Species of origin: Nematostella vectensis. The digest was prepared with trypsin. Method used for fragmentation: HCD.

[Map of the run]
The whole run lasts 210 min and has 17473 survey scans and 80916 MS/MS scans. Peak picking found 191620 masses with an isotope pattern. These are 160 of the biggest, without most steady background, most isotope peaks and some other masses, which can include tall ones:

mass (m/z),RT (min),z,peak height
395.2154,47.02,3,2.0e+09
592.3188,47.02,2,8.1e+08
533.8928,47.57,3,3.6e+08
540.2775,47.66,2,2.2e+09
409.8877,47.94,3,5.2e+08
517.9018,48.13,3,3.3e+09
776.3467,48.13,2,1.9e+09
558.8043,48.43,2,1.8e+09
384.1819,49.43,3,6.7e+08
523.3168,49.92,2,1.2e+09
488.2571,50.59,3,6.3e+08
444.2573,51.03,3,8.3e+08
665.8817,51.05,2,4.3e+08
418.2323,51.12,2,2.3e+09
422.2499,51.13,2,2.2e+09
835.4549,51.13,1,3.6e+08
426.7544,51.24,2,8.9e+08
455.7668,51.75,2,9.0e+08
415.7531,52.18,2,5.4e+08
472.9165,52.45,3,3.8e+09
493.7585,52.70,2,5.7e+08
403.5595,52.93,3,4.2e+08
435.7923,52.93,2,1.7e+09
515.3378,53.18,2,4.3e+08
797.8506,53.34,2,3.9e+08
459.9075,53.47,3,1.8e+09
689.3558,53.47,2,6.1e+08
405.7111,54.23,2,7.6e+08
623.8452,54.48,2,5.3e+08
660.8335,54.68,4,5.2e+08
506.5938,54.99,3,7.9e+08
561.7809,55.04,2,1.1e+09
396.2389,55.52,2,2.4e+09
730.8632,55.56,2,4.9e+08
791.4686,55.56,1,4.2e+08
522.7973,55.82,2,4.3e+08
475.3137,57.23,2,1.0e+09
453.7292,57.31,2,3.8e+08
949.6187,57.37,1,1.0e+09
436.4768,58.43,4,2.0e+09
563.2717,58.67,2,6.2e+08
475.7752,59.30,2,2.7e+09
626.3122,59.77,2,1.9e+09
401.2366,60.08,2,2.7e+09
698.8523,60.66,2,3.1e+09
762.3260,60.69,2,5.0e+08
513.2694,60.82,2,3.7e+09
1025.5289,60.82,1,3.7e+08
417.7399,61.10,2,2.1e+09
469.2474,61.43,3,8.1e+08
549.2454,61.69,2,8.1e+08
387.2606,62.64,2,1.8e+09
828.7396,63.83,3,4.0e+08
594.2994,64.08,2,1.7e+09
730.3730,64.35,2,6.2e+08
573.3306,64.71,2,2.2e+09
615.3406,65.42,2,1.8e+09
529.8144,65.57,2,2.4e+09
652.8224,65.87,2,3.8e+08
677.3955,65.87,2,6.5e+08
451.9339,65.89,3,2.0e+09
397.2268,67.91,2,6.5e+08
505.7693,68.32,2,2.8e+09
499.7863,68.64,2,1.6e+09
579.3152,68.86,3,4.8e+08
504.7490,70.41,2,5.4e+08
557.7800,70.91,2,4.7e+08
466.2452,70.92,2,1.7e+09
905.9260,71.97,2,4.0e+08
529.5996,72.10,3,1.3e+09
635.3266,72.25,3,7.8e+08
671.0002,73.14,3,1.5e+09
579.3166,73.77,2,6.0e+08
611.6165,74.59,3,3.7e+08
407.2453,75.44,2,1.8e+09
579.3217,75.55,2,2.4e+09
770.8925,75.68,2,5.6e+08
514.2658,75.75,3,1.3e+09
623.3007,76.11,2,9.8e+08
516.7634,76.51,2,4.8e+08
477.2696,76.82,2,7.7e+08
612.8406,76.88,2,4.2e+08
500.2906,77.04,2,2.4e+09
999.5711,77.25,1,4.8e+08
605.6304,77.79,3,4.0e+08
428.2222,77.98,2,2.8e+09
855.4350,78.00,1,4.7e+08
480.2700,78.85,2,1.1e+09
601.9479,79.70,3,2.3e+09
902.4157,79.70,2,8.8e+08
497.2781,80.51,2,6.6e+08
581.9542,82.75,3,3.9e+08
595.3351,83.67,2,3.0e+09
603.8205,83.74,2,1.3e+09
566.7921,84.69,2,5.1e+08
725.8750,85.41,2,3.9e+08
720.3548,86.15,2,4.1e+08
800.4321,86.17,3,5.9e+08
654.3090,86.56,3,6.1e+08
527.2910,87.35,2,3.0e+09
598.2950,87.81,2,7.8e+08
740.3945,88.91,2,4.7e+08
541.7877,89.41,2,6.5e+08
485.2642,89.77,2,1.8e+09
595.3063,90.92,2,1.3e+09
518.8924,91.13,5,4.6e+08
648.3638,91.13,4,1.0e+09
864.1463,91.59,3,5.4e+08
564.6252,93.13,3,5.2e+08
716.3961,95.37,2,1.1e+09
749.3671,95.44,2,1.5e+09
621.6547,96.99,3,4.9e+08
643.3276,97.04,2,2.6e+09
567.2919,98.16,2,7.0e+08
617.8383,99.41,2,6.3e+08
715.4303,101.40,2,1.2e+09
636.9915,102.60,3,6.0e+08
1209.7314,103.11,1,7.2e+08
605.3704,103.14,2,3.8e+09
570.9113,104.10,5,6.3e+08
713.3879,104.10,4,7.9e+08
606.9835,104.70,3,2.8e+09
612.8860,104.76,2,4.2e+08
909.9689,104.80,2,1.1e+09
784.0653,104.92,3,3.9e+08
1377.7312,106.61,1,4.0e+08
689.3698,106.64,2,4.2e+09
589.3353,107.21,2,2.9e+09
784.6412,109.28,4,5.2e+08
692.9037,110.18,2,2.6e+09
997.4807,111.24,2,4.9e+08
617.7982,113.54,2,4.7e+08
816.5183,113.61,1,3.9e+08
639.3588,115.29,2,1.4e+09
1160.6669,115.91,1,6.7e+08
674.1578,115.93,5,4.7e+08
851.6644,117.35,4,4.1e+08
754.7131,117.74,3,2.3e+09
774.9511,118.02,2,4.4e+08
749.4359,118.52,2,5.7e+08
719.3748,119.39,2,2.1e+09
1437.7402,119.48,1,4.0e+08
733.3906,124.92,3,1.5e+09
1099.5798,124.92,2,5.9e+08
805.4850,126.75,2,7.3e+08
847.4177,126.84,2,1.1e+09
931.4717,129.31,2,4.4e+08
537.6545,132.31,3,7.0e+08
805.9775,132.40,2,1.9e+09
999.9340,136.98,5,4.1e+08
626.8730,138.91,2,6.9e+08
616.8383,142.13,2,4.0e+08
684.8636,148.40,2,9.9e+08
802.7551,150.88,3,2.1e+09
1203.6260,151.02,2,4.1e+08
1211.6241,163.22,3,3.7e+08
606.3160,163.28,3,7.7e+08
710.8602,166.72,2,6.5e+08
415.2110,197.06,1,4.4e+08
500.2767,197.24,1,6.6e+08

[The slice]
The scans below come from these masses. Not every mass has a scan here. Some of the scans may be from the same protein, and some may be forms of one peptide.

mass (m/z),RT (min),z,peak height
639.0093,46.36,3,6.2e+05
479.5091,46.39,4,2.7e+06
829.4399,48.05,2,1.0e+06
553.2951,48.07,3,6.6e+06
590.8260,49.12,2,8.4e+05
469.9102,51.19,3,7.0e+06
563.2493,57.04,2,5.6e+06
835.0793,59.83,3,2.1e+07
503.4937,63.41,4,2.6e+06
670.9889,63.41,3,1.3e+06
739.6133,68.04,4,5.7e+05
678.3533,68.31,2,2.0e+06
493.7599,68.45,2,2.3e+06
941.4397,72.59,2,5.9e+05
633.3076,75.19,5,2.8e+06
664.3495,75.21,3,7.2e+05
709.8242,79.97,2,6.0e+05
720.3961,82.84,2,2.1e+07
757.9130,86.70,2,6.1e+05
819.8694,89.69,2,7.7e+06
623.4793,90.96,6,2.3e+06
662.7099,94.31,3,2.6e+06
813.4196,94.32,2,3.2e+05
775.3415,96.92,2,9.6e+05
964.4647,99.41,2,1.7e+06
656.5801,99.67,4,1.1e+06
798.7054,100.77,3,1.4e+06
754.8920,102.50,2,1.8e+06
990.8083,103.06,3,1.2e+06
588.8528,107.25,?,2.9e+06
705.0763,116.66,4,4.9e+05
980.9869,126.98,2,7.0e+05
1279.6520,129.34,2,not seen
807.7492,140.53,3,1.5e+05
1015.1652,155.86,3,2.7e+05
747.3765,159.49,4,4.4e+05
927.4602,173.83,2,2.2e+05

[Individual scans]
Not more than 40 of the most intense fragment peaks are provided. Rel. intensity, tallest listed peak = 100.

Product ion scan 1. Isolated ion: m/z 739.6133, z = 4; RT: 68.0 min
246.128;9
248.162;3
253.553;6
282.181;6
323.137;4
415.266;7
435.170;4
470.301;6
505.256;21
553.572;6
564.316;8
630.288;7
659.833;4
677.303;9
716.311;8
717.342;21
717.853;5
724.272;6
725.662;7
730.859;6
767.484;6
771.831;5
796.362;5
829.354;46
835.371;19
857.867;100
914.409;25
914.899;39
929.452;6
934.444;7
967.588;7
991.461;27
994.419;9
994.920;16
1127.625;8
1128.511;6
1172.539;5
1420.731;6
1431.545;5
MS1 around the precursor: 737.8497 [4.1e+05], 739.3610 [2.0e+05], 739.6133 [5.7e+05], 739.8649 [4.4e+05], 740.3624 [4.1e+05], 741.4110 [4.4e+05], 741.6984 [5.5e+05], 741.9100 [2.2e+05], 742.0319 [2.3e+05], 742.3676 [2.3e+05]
Match: KTGKPIAASLC(+57.02)IGPEGDMHGVSAGDC(+57.02)AVR selected as M+1 (high)
Peaks accounted for: 857.867 y17++; 829.354 y16++; 991.461 y10; 914.409 y18++; 505.256 y4; 835.371 y8; 994.920 y19++ M+1; 677.303 y6; 994.419 y19++; 716.311 y14++; 1127.625 b11; 564.316 b11++; 967.588 b10; 934.444 y9; 415.266 b4; 630.288 y12++; 767.484 b8; 1128.511 y11; 282.181 internal PIA; 771.831 y15-H2O++

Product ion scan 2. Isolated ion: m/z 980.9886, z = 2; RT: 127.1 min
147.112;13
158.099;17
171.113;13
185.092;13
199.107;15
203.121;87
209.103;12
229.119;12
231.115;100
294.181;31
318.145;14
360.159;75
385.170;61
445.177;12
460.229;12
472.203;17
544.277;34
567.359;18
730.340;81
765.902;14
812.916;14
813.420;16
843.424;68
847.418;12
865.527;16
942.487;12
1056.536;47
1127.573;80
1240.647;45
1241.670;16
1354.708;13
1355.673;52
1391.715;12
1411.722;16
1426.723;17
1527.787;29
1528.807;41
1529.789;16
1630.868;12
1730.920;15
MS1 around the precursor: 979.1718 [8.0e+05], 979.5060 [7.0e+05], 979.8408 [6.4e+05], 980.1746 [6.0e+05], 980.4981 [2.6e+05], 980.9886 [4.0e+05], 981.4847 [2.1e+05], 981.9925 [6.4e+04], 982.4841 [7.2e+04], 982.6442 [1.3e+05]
Match: FTSPTADIANVLGESYFK selected as M+1 (high)
Peaks accounted for: 231.115 b2-H2O; 730.340 y6; 1127.573 y10; 843.424 y7; 385.170 internal PTAD; 1355.673 y12; 1056.536 y9; 1240.647 y11; 544.277 y4; 294.181 y2; 1426.723 y13; 813.420 y15++ M+1; 199.107 internal PT; 812.916 y15++; 318.145 b3-H2O; 147.112 y1; 185.092 internal SP; 171.113 internal LG; 229.119 internal DI; 942.487 y8; 847.418 y16-H2O++

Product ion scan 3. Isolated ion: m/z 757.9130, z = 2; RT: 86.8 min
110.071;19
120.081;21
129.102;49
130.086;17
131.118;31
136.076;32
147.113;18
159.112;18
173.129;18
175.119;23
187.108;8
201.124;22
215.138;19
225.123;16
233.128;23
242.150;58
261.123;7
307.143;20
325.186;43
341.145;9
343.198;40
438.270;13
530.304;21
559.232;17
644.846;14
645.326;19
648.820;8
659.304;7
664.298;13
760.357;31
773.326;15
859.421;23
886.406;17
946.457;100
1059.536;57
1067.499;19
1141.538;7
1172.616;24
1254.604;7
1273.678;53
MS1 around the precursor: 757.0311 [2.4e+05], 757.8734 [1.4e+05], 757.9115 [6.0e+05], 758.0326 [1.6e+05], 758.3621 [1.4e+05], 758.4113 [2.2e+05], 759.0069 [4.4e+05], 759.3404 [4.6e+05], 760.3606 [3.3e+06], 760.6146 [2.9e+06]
Match: LQTLLSVDDNIQR (high)
Peaks accounted for: 946.457 y8; 242.150 b2; 1059.536 y9; 1273.678 y11; 325.186 b3-H2O; 343.198 b3; 760.357 y6; 1172.616 y10; 175.119 y1; 859.421 y7; 201.124 internal LS; 530.304 y4; 215.138 internal TL; 645.326 y5; 159.112 internal SV-CO; 173.129 internal LS-CO; 225.123 b2-NH3; 438.270 b4-H2O; 187.108 internal SV

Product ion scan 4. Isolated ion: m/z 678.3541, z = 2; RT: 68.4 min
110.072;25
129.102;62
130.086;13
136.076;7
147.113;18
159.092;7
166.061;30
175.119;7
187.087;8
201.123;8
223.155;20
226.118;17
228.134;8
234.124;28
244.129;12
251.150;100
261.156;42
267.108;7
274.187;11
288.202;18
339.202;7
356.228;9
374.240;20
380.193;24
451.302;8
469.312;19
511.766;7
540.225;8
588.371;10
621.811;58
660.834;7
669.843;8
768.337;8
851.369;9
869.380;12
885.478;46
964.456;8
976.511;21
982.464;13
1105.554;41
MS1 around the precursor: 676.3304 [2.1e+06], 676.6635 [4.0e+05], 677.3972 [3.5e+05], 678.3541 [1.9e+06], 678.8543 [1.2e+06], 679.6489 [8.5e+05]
Match: LHEC(+57.02)LDTILNK (high)
Peaks accounted for: 251.150 b2; 129.102 y1-H2O; 621.811 y10++; 261.156 y2; 1105.554 y9; 110.072 imm(H); 380.193 b3; 976.511 y8; 374.240 y3; 223.155 a2; 469.312 y4-H2O; 147.113 y1; 130.086 y1-NH3; 982.464 b8; 244.129 y2-NH3; 869.380 b7; 588.371 y5; 356.228 y3-H2O; 851.369 b7-H2O; 964.456 b8-H2O; 768.337 b6; 669.843 precursor-NH3++; 540.225 b4; 228.134 internal LN; 267.108 internal HE

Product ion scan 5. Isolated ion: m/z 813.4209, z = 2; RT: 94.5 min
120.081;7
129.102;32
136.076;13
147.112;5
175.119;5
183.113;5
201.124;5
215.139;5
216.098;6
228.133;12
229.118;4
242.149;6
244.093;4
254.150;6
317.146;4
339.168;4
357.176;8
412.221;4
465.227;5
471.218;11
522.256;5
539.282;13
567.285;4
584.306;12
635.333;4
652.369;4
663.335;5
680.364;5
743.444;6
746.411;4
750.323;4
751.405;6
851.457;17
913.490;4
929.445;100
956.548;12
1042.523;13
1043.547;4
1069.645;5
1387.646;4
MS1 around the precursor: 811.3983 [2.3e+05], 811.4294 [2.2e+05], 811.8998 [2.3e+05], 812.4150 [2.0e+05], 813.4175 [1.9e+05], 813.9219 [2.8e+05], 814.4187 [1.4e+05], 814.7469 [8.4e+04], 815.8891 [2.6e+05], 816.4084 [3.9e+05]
Match: LNENLLPPGEWTSR (fairly high)
Peaks accounted for: 929.445 y8; 1042.523 y9; 228.133 b2; 584.306 b5; 471.218 b4; 357.176 b3; 216.098 internal NE-CO; 465.227 y8++; 175.119 y1; 680.364 b6-NH3; 244.093 internal NE; 567.285 b5-NH3; 339.168 b3-H2O; 635.333 y11++

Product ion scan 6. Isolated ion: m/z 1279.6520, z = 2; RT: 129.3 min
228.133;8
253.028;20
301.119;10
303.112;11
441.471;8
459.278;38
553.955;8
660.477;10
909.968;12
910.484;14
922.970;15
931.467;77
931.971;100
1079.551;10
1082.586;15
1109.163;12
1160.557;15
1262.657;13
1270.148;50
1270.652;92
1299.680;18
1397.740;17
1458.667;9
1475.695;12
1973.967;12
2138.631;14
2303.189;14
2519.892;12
Match: EKPLC(+57.02)ILIDSLDQLTDEDGARR selected as M+1 (low)
Peaks accounted for: 1270.652 precursor-NH3++; 1270.148 precursor-H2O++; 459.278 y4; 1397.740 b12; 1160.557 y10; 1082.586 b9; 1475.695 y13; 1458.667 y13-NH3

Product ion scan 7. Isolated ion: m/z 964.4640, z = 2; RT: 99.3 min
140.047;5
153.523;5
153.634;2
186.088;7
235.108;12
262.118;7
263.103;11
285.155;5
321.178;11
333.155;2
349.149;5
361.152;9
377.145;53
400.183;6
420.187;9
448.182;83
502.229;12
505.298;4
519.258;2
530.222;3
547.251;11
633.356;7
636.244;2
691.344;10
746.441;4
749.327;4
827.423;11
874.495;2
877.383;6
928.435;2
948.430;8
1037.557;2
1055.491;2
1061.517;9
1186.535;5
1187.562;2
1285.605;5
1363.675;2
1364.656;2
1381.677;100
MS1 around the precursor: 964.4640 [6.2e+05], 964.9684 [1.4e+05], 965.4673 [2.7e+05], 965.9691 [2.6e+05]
Match: DFNAVPSC(+57.02)YQLQAISSK (high)
Peaks accounted for: 1381.677 y12; 448.182 b4; 377.145 b3; 235.108 a2; 263.103 b2; 321.178 y3; 547.251 b5; 691.344 y12++; 420.187 a4; 186.088 internal NA; 633.356 y6; 262.118 internal FN; 285.155 internal NAV; 349.149 a3; 505.298 y5; 746.441 y7; 749.327 internal PSC(+57.02)YQL; 530.222 b5-NH3; 333.155 internal FNA; 636.244 internal PSC(+57.02)YQ; 874.495 y8; 519.258 a5; 1364.656 y12-NH3; 1363.675 y12-H2O; 1037.557 y9

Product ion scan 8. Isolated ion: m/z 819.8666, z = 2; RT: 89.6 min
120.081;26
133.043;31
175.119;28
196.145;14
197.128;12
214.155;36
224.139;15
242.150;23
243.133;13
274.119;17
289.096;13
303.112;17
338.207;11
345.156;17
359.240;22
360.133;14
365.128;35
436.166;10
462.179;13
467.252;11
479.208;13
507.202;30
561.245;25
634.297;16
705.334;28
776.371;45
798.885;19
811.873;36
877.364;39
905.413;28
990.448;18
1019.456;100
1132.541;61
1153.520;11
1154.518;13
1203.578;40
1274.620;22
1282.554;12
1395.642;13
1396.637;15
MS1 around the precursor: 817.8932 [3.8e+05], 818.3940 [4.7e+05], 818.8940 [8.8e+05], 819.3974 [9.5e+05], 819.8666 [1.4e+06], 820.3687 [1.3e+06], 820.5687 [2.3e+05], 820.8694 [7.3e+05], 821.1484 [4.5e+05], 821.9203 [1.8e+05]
Match: FGC(+57.02)AAINEAAC(+57.02)DLAR (fairly high)
Peaks accounted for: 1019.456 y9; 1132.541 y10; 776.371 y7; 1203.578 y11; 365.128 b3; 133.043 imm(C(cam)); 507.202 b5; 905.413 y8; 175.119 y1; 705.334 y6; 120.081 imm(F); 1274.620 y12; 359.240 y3; 303.112 internal C(+57.02)AA; 634.297 y5; 360.133 internal GC(+57.02)AA; 289.096 internal GC(+57.02)A; 479.208 a5; 436.166 b4
Probable second peptide in the scan: QIIEYLGMQPC(+57.02)ER, charge 2, m/z 818.90; its peaks: 242.150 b2; 561.245 y4; 877.364 y7; 990.448 y8; 1153.520 y9; 1282.554 y10; 1395.642 y11

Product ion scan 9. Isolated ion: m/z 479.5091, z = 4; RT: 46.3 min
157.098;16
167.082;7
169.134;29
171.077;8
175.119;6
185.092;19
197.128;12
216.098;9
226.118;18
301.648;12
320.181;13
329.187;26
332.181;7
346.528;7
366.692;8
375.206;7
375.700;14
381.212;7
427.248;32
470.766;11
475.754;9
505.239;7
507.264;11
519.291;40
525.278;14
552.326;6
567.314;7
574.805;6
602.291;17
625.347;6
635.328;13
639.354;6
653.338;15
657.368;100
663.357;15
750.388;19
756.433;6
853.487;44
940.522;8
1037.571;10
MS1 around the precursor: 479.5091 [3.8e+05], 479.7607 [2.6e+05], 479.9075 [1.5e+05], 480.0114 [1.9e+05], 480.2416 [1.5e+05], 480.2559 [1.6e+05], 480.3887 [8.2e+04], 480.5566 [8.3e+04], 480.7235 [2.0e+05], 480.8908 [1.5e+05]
Match: GASPRPSPQPSPVPQRKE (fairly high)
Peaks accounted for: 657.368 y5; 853.487 y7; 519.291 y9++; 427.248 y7++; 169.134 internal PV-CO; 329.187 y5++; 185.092 internal SP; 750.388 b8; 226.118 internal PQ; 157.098 internal SP-CO; 653.338 b7; 663.357 internal PRPSPQ; 375.700 b8++; 635.328 b7-H2O; 320.181 y5-H2O++; 197.128 internal PV; 470.766 y8++; 1037.571 y9; 216.098 b3; 366.692 b8-H2O++; 940.522 y8; 346.528 y9+++; 381.212 internal PSPV; 167.082 internal SP-H2O; 567.314 y15+++; 756.433 y6; 639.354 y5-H2O; 574.805 y10-NH3++

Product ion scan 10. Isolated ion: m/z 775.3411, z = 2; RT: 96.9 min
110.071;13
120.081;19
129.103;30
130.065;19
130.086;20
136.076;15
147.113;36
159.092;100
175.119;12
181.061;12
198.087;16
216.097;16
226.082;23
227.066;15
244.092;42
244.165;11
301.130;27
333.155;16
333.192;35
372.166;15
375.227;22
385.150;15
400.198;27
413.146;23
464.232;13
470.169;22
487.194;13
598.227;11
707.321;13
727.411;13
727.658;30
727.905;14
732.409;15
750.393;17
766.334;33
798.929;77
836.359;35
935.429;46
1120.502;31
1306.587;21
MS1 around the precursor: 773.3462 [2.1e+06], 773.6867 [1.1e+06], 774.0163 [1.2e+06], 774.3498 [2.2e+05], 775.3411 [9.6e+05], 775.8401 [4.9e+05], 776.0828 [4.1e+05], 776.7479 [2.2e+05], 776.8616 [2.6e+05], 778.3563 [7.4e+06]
Match: QDWGQVENEMWK (high)
Peaks accounted for: 159.092 imm(W); 935.429 y7; 244.092 b2; 147.113 y1; 333.192 y2; 836.359 y6; 766.334 precursor-H2O++; 1120.502 y9; 129.103 y1-H2O; 226.082 b2-H2O; 413.146 b3-NH3; 470.169 b4-NH3; 1306.587 y10; 130.086 y1-NH3; 216.097 a2; 372.166 internal WGQ; 227.066 b2-NH3; 487.194 b4; 707.321 y5; 464.232 y3; 598.227 b5-NH3

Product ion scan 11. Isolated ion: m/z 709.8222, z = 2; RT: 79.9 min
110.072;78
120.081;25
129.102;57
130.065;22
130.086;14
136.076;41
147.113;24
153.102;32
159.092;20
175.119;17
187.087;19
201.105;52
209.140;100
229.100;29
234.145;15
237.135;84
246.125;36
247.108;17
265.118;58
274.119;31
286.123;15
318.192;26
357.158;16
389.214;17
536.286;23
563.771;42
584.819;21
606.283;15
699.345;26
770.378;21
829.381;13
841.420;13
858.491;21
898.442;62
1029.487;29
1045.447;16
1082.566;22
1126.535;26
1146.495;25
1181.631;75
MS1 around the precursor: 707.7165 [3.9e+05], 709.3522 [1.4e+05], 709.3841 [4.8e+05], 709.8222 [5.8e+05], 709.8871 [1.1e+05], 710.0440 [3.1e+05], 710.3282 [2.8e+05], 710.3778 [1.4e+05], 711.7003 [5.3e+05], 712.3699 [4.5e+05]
Match: EYPMGAAYFNQK (high)
Peaks accounted for: 898.442 y8; 265.118 a2; 129.102 y1-H2O; 563.771 y10++; 136.076 imm(Y); 1029.487 y9; 699.345 y5; 1126.535 y10; 120.081 imm(F); 147.113 y1; 536.286 y4; 770.378 y6; 389.214 y3; 357.158 internal PMGA; 286.123 internal PMG; 130.086 y1-NH3; 841.420 y7

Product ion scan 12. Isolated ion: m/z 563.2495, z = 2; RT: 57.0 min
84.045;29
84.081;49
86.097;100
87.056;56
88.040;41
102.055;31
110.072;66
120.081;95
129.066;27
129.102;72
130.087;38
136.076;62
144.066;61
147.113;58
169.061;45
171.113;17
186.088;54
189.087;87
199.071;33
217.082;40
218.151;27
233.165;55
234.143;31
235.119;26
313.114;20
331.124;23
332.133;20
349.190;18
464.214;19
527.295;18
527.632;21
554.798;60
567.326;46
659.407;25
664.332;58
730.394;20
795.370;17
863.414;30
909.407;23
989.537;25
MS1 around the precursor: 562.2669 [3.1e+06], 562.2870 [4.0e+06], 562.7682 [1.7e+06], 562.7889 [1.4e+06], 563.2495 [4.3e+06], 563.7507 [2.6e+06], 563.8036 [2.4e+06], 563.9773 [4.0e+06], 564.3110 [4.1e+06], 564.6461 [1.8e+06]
Match: DTNMTVDMAK (high)
Peaks accounted for: 189.087 a2; 129.102 y1-H2O; 147.113 y1; 664.332 y6; 87.056 imm(N); 84.081 imm(K-NH3); 88.040 a1; 217.082 b2; 130.087 y1-NH3; 199.071 b2-H2O; 218.151 y2; 909.407 y8; 331.124 b3; 313.114 b3-H2O; 464.214 y4; 349.190 y3; 795.370 y7

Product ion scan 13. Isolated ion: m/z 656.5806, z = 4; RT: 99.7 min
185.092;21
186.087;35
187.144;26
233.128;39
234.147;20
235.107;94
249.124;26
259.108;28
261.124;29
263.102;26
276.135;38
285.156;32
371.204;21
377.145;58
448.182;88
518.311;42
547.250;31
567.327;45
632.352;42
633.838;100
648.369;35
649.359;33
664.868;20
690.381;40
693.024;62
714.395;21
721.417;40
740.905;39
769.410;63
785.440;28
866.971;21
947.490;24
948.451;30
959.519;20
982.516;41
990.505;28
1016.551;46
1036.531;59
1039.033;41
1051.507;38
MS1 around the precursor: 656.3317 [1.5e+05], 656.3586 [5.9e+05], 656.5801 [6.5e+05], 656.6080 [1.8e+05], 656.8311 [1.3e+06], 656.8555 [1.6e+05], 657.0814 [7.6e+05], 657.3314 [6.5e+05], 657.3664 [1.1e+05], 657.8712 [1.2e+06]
Compared with scan 7, the neutral mass is about 695.38 Da heavier. Shared peaks include that scan's b2, b3, b4 and b5. Shifted by that mass, divided by the ion's charge: scan 7's y3 to 1016.551 (y9 here), y12++ to 1039.033 (y18++ here).
Match: DFNAVPSC(+57.02)YQLQAISSKFPVHSK (high)
Peaks accounted for: 235.107 a2; 448.182 b4; 693.024 y18+++; 377.145 b3; 1016.551 y9; 567.327 y5; 1039.033 y18++; 721.417 y13++; 186.087 internal NA; 285.156 internal NAV; 547.250 b5; 785.440 y14++; 990.505 y17++; 263.102 b2; 714.395 y6; 866.971 y15++; 185.092 internal PS; 371.204 y3; 234.147 y2; 664.868 y12++

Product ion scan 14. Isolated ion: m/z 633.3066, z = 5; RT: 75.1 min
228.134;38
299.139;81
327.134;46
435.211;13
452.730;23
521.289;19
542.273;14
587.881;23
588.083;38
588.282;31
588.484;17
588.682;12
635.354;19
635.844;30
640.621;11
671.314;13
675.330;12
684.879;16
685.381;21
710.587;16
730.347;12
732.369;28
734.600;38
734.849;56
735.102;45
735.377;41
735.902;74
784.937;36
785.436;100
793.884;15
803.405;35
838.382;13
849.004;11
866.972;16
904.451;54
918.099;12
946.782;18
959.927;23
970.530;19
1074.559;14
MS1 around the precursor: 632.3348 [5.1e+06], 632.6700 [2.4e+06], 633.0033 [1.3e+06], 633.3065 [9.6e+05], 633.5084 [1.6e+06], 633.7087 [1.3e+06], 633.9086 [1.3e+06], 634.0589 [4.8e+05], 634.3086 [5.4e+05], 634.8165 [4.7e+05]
Match: LNPSSGRPFSASC(+57.02)SKPDNWGITAGHDYLK (fairly high)
Peaks accounted for: 904.451 y8; 588.083 y27^5 M+1; 228.134 b2; 803.405 y7; 588.282 y27^5 M+2; 732.369 y6; 452.730 y8++; 587.881 y27^5; 946.782 y26+++; 588.484 y27^5 M+3; 793.884 y14++; 1074.559 y10

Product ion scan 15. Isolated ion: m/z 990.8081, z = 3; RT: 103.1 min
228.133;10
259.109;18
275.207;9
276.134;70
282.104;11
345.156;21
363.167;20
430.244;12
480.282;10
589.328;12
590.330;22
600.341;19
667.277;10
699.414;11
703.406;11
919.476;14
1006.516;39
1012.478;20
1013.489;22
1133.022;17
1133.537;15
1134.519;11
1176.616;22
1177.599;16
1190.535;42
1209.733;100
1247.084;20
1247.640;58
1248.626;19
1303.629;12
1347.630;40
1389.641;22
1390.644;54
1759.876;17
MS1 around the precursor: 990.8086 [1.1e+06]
Match: FQSLLDDQTNSEDDIAGLSSEISNNKK selected as M+2 (fairly high)
Peaks accounted for: 276.134 b2; 1247.640 y12; 1190.535 y22++; 1006.516 y9; 590.330 y5; 1176.616 y11; 345.156 b3-H2O; 363.167 b3; 1247.084 y23++; 259.109 b2-NH3; 1133.022 y21++; 919.476 y8; 1303.629 y24++; 589.328 b5; 703.406 y6; 275.207 y2

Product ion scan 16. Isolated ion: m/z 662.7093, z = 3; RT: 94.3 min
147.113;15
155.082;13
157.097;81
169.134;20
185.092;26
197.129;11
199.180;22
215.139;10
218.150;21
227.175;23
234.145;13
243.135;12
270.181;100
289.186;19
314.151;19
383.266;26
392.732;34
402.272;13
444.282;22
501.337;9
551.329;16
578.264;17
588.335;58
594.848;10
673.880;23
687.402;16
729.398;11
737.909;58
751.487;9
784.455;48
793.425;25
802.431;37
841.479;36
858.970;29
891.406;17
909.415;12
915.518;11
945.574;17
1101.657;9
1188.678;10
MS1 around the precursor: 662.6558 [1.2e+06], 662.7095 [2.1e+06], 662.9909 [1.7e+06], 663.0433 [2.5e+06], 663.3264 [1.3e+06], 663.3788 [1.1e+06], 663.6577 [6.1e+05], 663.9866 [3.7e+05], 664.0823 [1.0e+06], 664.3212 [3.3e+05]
Match: (+43.01)-ILLEGAGTSGVGHHIVLAAK (fairly high)
Peaks accounted for: 270.181 b2; 157.097 b1; 737.909 y16++; 802.431 y17++; 858.970 y18++; 383.266 b3; 793.425 y17-H2O++; 673.880 y14++; 227.175 internal LL; 199.180 internal LL-CO; 218.150 y2; 289.186 y3; 945.574 y9; 551.329 y11++; 147.113 y1; 402.272 y4; 243.135 internal LE; 729.398 y16-NH3++; 915.518 y19++; 215.139 internal LE-CO; 1188.678 y12; 594.848 y12++; 751.487 y7; 501.337 y5; 1101.657 y11

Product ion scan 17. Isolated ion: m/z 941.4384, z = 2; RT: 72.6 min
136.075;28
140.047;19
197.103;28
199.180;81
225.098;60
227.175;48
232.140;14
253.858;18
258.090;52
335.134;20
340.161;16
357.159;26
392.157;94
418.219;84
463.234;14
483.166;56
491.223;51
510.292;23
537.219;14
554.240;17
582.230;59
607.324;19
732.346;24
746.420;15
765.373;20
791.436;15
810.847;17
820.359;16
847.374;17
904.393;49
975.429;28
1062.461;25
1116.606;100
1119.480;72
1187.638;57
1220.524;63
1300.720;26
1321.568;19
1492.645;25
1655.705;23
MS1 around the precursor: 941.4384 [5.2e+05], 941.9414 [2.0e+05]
Match: IIYGNTTGSAGDQADWGR (high)
Peaks accounted for: 418.219 y3; 199.180 a2; 1119.480 y11; 1220.524 y12; 904.393 y8; 227.175 b2; 136.075 imm(Y); 975.429 y9; 1062.461 y10; 1492.645 y15; 732.346 y6; 1655.705 y16; 335.134 internal YGN; 1321.568 y13; 847.374 y7; 232.140 y2

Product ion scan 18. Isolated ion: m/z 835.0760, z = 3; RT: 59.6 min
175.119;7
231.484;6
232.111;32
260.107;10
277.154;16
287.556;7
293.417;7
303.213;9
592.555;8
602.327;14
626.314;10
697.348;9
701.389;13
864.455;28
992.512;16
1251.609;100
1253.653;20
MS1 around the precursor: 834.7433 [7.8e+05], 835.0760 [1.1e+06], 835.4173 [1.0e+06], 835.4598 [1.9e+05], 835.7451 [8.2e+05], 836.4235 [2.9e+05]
Match: unidentified

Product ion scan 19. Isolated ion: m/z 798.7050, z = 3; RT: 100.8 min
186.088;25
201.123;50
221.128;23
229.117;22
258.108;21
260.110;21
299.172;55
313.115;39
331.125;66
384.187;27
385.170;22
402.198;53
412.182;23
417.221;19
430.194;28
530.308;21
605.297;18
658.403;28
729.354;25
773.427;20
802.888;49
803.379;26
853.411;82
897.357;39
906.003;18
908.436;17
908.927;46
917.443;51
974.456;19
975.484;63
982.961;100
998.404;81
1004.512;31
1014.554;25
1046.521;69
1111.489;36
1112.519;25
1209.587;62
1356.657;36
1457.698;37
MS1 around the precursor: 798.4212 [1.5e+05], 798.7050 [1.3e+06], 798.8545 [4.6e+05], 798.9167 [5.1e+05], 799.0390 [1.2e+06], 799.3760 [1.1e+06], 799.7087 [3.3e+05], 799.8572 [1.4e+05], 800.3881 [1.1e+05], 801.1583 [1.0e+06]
Match: AGSDVMQTFTFYASDDKLQNR (high)
Peaks accounted for: 982.961 y16++; 853.411 y14++; 1046.521 y9; 331.125 b4; 975.484 y8; 1209.587 y10; 402.198 a5; 917.443 y15++; 802.888 y13++; 908.927 y15-NH3++; 313.115 b4-H2O; 1457.698 y12; 1356.657 y11; 430.194 b5; 658.403 y5; 729.354 y12++; 412.182 b5-H2O; 530.308 y4; 773.427 y6; 417.221 y3; 974.456 y16-NH3++; 605.297 y10++; 908.436 y15-H2O++

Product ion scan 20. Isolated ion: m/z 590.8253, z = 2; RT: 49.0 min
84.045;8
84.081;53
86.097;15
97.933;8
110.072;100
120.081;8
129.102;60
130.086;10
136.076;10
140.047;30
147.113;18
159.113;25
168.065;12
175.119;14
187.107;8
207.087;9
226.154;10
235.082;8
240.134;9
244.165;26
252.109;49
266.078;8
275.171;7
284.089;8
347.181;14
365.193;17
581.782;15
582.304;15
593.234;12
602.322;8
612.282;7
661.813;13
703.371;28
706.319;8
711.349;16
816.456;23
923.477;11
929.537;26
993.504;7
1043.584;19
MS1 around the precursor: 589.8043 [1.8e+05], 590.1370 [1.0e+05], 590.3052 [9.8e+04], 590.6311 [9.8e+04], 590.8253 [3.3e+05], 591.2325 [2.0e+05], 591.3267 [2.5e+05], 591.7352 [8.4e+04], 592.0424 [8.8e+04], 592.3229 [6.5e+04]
Match: HNLITSPATAR (high)
Peaks accounted for: 110.072 imm(H); 252.109 b2; 703.371 y7; 929.537 y9; 816.456 y8; 1043.584 y10; 365.193 b3; 86.097 imm(L/I); 347.181 b3-H2O; 175.119 y1; 235.082 b2-NH3; 602.322 y6

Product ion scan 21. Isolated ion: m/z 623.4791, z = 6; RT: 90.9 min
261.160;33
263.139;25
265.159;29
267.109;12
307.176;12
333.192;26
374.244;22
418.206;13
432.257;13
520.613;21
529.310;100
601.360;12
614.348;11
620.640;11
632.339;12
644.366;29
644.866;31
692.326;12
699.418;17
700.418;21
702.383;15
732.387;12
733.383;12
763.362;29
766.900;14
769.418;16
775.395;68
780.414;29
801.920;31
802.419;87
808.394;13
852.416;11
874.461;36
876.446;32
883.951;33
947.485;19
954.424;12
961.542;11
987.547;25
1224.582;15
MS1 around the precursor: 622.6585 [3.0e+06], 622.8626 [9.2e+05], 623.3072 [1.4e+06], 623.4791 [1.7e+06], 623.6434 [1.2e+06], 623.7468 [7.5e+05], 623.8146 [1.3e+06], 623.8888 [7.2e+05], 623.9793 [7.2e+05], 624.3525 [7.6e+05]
Match: EHYKEGDEIVIC(+57.02)HVSELHPPALPHALATEEWK selected as M+1 (low)
Peaks accounted for: 876.446 y7; 763.362 y6; 780.414 y14++; 333.192 y2; 520.613 y14+++; 947.485 y8; 267.109 b2; 692.326 y5

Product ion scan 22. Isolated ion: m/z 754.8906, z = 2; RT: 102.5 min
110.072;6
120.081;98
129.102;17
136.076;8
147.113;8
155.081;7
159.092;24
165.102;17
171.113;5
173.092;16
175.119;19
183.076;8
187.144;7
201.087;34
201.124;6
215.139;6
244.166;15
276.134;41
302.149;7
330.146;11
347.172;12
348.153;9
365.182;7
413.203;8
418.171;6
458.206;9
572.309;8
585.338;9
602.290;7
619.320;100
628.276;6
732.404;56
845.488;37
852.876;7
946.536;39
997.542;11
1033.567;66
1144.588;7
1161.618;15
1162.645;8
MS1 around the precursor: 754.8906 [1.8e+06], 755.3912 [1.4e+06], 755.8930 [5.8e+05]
Match: EAFQSTILPAFER (high)
Peaks accounted for: 619.320 y5; 120.081 imm(F); 1033.567 y9; 732.404 y6; 276.134 internal FQ; 946.536 y8; 845.488 y7; 201.087 b2; 175.119 y1; 173.092 a2; 1161.618 y10; 347.172 internal AFQ; 330.146 b3-H2O; 348.153 b3; 458.206 b4-H2O; 183.076 b2-H2O; 572.309 y10-H2O++; 602.290 y5-NH3; 187.144 internal TI-CO; 215.139 internal TI

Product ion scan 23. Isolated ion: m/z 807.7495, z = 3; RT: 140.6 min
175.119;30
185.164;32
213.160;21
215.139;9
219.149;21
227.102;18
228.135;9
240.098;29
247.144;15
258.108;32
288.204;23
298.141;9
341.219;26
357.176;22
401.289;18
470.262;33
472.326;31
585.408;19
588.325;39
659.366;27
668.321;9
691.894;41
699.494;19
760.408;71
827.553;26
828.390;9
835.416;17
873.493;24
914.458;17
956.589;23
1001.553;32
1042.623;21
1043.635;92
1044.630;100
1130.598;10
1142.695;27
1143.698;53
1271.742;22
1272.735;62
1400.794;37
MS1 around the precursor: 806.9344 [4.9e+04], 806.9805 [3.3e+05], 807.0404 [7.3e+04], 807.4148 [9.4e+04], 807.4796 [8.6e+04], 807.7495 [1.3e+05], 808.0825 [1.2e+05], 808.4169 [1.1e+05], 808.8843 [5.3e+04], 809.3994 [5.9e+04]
Match: FVMSINSTPEALEQLTAWNLR selected as M+1 (fairly high)
Peaks accounted for: 760.408 y6; 588.325 y4; 1001.553 y8; 175.119 y1; 659.366 y5; 873.493 y7; 288.204 y2; 219.149 a2; 247.144 b2; 1130.598 y9; 298.141 internal PEA; 668.321 internal PEALEQ

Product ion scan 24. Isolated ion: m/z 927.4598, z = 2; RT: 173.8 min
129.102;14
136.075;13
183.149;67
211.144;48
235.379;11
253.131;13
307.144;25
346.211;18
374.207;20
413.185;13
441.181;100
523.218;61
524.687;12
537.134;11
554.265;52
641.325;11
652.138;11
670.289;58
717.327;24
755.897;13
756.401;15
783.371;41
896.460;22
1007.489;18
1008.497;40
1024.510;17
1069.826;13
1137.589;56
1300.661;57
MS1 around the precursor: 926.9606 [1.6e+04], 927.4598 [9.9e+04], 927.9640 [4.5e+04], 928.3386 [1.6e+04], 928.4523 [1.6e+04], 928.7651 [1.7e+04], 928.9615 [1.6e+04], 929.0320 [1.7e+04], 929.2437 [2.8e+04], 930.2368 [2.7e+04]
Match: C(+39.99)SLPLYLQLLFSEC(+57.02)K (medium)
Peaks accounted for: 441.181 b4; 183.149 internal LP-CO; 523.218 y4; 670.289 y5; 1300.661 y10; 1137.589 y9; 554.265 b5; 211.144 internal LP; 783.371 y6; 307.144 y2; 717.327 b6; 896.460 y7; 374.207 internal PLY; 1007.489 y8-NH3; 1024.510 y8; 756.401 y12++ M+1; 129.102 y1-H2O; 755.897 y12++; 413.185 a4; 136.075 imm(Y)

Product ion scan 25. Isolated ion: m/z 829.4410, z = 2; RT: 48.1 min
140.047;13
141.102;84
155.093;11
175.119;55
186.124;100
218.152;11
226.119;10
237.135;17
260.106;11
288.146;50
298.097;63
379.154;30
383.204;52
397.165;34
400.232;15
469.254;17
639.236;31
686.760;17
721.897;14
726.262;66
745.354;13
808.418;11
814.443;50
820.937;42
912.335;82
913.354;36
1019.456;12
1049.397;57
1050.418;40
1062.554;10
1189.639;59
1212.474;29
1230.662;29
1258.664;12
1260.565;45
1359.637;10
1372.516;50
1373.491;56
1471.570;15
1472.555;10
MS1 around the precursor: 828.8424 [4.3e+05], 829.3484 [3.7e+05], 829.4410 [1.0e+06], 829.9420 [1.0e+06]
Match: GASPRPSPQPSPVPQR (fairly high)
Peaks accounted for: 1189.639 y11; 175.119 y1; 383.204 y3-NH3; 820.937 precursor-NH3++; 1230.662 a13; 469.254 b5; 400.232 y3; 721.897 y13++; 1258.664 b13

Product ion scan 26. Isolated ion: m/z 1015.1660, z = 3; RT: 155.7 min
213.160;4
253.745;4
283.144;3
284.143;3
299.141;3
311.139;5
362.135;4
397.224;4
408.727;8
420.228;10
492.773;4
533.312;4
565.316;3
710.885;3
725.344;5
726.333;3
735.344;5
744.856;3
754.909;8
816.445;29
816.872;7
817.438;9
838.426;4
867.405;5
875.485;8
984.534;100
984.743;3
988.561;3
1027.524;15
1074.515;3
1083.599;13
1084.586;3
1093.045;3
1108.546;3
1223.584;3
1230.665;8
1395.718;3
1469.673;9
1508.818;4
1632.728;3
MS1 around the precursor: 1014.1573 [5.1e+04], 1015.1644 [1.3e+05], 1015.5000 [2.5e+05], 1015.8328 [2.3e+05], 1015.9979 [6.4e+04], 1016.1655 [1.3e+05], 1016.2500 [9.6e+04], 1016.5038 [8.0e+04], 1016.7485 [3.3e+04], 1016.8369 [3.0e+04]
Match: IVTSSYTDLQDYTYYFVPAPWLC(+57.02)IK (fairly high)
Peaks accounted for: 984.534 y8; 816.445 y6; 1083.599 y9; 420.228 y3; 1469.673 b13-H2O; 1230.665 y10; 408.727 y6++; 867.405 b8; 725.344 internal PAPWLC(+57.02); 311.139 internal YF; 533.312 y4; 492.773 y8++; 213.160 b2; 397.224 internal PWL; 565.316 internal PAPWL; 283.144 internal YF-CO; 1108.546 b10; 1223.584 b11; 1632.728 b14-H2O

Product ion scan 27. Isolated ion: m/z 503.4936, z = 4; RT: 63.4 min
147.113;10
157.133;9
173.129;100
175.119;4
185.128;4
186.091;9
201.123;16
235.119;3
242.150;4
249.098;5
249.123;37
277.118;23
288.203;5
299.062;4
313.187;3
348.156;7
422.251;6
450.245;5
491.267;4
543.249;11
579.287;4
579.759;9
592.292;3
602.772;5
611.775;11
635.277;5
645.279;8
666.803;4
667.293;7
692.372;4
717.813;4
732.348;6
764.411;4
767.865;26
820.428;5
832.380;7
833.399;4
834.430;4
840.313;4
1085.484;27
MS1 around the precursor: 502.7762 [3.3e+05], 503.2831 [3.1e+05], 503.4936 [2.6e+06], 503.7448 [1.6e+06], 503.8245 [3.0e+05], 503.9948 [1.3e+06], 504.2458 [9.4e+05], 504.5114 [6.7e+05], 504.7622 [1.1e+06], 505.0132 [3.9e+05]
Match: TVFEALQHPAC(+57.02)HENMVK (high)
Peaks accounted for: 173.129 a2; 249.123 internal FE-CO; 1085.484 y9; 767.865 y13++; 277.118 internal FE; 201.123 b2; 543.249 y9++; 611.775 y10++; 147.113 y1; 157.133 internal AL-CO; 832.380 y14++; 348.156 internal FEA; 667.293 y11-NH3++; 732.348 y12++; 602.772 y10-H2O++; 450.245 internal ALQH; 491.267 y4; 666.803 y11-H2O++; 242.150 internal LQ; 185.128 internal AL; 313.187 internal ALQ; 235.119 internal HP

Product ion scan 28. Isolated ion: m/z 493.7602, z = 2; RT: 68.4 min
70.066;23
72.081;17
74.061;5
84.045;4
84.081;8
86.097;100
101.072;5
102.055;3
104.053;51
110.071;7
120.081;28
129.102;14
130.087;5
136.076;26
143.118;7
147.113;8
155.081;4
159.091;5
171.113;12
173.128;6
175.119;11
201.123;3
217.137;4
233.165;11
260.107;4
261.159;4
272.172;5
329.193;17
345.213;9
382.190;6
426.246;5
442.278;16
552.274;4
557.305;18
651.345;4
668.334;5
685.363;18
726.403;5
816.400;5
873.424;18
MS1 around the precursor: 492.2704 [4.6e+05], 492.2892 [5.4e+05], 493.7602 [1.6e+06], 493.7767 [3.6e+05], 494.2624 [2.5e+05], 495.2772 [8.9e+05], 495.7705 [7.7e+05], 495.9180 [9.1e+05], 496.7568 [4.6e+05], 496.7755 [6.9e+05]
Match: LGMQDLGPR (high)
Peaks accounted for: 86.097 imm(L/I); 104.053 imm(M); 70.066 imm(P); 557.305 y5; 685.363 y6; 873.424 y8; 329.193 y3; 442.278 y4; 171.113 b2; 175.119 y1; 143.118 a2; 101.072 imm(Q); 668.334 y6-NH3; 816.400 y7; 272.172 y2; 260.107 internal MQ; 84.045 imm(Q-NH3); 155.081 internal GP

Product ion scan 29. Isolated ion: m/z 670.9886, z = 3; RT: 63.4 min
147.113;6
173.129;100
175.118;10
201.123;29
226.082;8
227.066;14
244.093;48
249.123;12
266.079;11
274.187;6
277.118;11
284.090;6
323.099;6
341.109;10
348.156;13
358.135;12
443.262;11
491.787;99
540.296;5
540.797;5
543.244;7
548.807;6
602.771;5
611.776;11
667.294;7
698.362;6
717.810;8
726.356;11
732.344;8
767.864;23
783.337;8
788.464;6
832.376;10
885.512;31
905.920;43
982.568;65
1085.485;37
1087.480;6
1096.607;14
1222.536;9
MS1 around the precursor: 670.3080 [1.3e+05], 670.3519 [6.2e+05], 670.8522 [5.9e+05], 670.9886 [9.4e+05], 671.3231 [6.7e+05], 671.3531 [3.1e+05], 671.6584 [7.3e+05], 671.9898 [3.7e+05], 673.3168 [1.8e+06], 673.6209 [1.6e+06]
The same neutral mass as scan 27, at another charge and at about the same time. Recurring here: scan 27's b2, y1, y9, y9++, y10++, y12++, y13++ and y14++.
Match: TVFEALQHPAC(+57.02)HENMVK (fairly high)
Peaks accounted for: 173.129 a2; 905.920 y15++; 1085.485 y9; 201.123 b2; 767.864 y13++; 348.156 internal FEA; 611.776 y10++; 832.376 y14++; 1222.536 y10; 732.344 y12++; 543.244 y9++; 667.294 y11-NH3++; 147.113 y1; 602.771 y10-H2O++

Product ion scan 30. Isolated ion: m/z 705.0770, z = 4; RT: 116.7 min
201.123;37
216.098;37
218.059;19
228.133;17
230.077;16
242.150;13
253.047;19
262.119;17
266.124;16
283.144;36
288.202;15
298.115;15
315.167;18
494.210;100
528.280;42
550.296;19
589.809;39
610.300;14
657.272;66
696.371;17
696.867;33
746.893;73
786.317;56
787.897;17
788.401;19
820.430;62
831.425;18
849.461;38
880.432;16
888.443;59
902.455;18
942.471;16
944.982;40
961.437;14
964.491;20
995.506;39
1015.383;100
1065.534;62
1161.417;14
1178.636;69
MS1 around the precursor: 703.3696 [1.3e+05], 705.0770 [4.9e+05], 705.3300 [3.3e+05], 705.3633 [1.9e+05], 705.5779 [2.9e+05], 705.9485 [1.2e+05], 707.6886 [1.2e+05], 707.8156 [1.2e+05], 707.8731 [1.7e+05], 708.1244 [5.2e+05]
Match: HQNNYENDYFTNVITDHAISFFK (high)
Peaks accounted for: 1015.383 b8; 494.210 b4; 746.893 y13++; 657.272 b5; 820.430 y14++; 1065.534 y9; 786.317 b6; 528.280 y4; 589.809 y10++; 849.461 y7; 216.098 internal TN; 201.123 internal IS; 964.491 y8; 315.167 internal TNV; 696.371 y12++; 230.077 internal ND; 266.124 b2; 1161.417 b9-NH3

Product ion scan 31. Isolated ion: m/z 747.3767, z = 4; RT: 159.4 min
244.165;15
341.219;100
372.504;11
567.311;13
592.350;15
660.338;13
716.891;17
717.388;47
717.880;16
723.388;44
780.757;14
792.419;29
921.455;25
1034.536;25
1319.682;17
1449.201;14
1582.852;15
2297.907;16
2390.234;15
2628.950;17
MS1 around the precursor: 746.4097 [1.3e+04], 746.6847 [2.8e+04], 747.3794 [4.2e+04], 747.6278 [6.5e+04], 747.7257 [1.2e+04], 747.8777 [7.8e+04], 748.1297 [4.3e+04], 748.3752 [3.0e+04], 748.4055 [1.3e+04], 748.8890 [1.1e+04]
Match: IDILHMLSC(+57.02)DDQLLADVLEWHQPPK (fairly high)
Peaks accounted for: 341.219 y3; 723.388 b6; 792.419 y6; 921.455 y7; 1034.536 y8; 716.891 y12++; 1319.682 y11; 244.165 y2; 592.350 b5; 660.338 y11++; 567.311 y9++

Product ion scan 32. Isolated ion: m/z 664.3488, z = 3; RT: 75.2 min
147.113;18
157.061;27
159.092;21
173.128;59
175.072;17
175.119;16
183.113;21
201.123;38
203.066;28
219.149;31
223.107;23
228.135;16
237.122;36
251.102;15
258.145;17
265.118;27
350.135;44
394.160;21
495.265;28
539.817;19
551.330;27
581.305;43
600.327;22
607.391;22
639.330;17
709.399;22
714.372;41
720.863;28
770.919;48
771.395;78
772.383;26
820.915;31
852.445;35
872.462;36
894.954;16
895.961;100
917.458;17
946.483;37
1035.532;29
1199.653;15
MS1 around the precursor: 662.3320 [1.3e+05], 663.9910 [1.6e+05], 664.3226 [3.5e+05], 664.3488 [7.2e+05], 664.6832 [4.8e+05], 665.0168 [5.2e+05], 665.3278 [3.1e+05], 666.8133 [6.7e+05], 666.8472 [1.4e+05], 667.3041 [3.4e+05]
Match: VTSYLNNPERPAFLNQK (fairly high)
Peaks accounted for: 895.961 y15++; 173.128 a2; 770.919 y13++; 714.372 y12++; 201.123 b2; 946.483 y16++; 852.445 y14++; 600.327 y10++; 183.113 b2-H2O; 147.113 y1; 258.145 y2-NH3; 1199.653 y10

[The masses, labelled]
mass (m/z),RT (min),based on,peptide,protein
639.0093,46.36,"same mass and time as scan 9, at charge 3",GASPRPSPQPSPVPQRKE,UspA domain-containing protein (A7S1A8)
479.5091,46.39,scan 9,GASPRPSPQPSPVPQRKE,UspA domain-containing protein (A7S1A8)
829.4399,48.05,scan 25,GASPRPSPQPSPVPQR,UspA domain-containing protein (A7S1A8)
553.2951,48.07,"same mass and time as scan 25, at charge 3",GASPRPSPQPSPVPQR,UspA domain-containing protein (A7S1A8)
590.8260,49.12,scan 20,HNLITSPATAR,Enhancer of mRNA-decapping protein 4 C-terminal domain-containing protein (A7T0T8)
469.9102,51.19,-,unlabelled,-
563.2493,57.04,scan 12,DTNMTVDMAK,Annexin (A7T6G0)
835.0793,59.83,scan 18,unlabelled,-
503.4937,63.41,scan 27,TVFEALQHPAC(+57.02)HENMVK,AP-2 complex subunit alpha (A7RH33)
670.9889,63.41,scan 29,TVFEALQHPAC(+57.02)HENMVK,AP-2 complex subunit alpha (A7RH33)
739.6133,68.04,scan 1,KTGKPIAASLC(+57.02)IGPEGDMHGVSAGDC(+57.02)AVR selected as M+1,Hcy-binding domain-containing protein (A7RLS1)
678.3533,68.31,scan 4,LHEC(+57.02)LDTILNK,AP-2 complex subunit alpha (A7RH33)
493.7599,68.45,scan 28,LGMQDLGPR,Enhancer of mRNA-decapping protein 4 C-terminal domain-containing protein (A7T0T8)
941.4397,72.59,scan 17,IIYGNTTGSAGDQADWGR,Piwi2 (A0A286RTI8)
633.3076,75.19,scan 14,LNPSSGRPFSASC(+57.02)SKPDNWGITAGHDYLK,Hcy-binding domain-containing protein (A7RLS1)
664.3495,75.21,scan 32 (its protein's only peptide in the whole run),VTSYLNNPERPAFLNQK,Uncharacterized protein (A7S8J3) (rests on one peptide)
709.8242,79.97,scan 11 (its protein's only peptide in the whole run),EYPMGAAYFNQK,Complex 1 LYR protein domain-containing protein (A7RH39) (rests on one peptide)
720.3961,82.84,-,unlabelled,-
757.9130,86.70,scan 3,LQTLLSVDDNIQR,Sulfatase N-terminal domain-containing protein (A7SQ38)
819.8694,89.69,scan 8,FGC(+57.02)AAINEAAC(+57.02)DLAR,Hcy-binding domain-containing protein (A7RLS1)
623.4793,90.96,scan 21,EHYKEGDEIVIC(+57.02)HVSELHPPALPHALATEEWK selected as M+1 (uncertain),"UspA domain-containing protein (A7S1A8), if the peptide is right"
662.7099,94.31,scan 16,(+43.01)-ILLEGAGTSGVGHHIVLAAK,UspA domain-containing protein (A7S1A8)
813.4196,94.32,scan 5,LNENLLPPGEWTSR,AP-2 complex subunit alpha (A7RH33)
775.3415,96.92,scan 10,QDWGQVENEMWK,NACHT domain-containing protein (A7RUS0)
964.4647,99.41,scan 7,DFNAVPSC(+57.02)YQLQAISSK,NACHT domain-containing protein (A7RUS0)
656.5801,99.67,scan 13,DFNAVPSC(+57.02)YQLQAISSKFPVHSK,NACHT domain-containing protein (A7RUS0)
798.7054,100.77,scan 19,AGSDVMQTFTFYASDDKLQNR,Hcy-binding domain-containing protein (A7RLS1)
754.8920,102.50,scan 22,EAFQSTILPAFER,Enhancer of mRNA-decapping protein 4 C-terminal domain-containing protein (A7T0T8)
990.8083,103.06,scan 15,FQSLLDDQTNSEDDIAGLSSEISNNKK selected as M+2,Enhancer of mRNA-decapping protein 4 C-terminal domain-containing protein (A7T0T8)
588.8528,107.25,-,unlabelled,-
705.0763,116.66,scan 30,HQNNYENDYFTNVITDHAISFFK,Sulfatase N-terminal domain-containing protein (A7SQ38)
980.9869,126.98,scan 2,FTSPTADIANVLGESYFK selected as M+1,Enhancer of mRNA-decapping protein 4 C-terminal domain-containing protein (A7T0T8)
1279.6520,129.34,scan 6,EKPLC(+57.02)ILIDSLDQLTDEDGARR selected as M+1 (uncertain),"NACHT domain-containing protein (A7RUS0), if the peptide is right"
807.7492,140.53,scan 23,FVMSINSTPEALEQLTAWNLR selected as M+1,Piwi2 (A0A286RTI8)
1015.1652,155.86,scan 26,IVTSSYTDLQDYTYYFVPAPWLC(+57.02)IK,AP-2 complex subunit alpha (A7RH33)
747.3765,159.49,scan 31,IDILHMLSC(+57.02)DDQLLADVLEWHQPPK,NACHT domain-containing protein (A7RUS0)
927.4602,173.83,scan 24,C(+39.99)SLPLYLQLLFSEC(+57.02)K (uncertain),"NACHT domain-containing protein (A7RUS0), if the peptide is right"

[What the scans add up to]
- Scans 1, 8, 14 and 19: 4 peptides of Hcy-binding domain-containing protein (NEMVEDRAFT_v1g236455, A7RLS1). These scans cover residues 60-80, 88-102, 170-198 and 349-377 of its 398 residues.
- Scans 2, 15, 20, 22 and 28: 5 peptides of Enhancer of mRNA-decapping protein 4 C-terminal domain-containing protein (NEMVEDRAFT_v1g220599, A7T0T8). These scans cover residues 1-18, 339-365, 450-460, 613-625 and 741-749 of its 845 residues.
- Scans 3 and 30: 2 peptides of Sulfatase N-terminal domain-containing protein (NEMVEDRAFT_v1g230697, A7SQ38). These scans cover residues 133-155 and 233-245 of its 369 residues.
- Scans 4, 5, 26, 27 and 29: 4 peptides of AP-2 complex subunit alpha (NEMVEDRAFT_v1g236331, A7RH33). These scans cover residues 177-190, 235-259, 279-289 and 481-497 of its 943 residues.
- Scans 7, 10, 13 and 31: 4 peptides of NACHT domain-containing protein (NEMVEDRAFT_v1g94204, A7RUS0). These scans cover residues 124-146, 156-167 and 572-596 of its 631 residues. Scans 6 and 24 may belong here too.
- Scans 9, 16 and 25: 3 peptides of UspA domain-containing protein (NEMVEDRAFT_v1g242153, A7S1A8). These scans cover residues 91-110 and 154-171 of its 171 residues. Scan 21 may belong here too.
- Scans 17 and 23: 2 peptides of Piwi2 (A0A286RTI8). These scans cover residues 616-636 and 654-671 of its 1057 residues.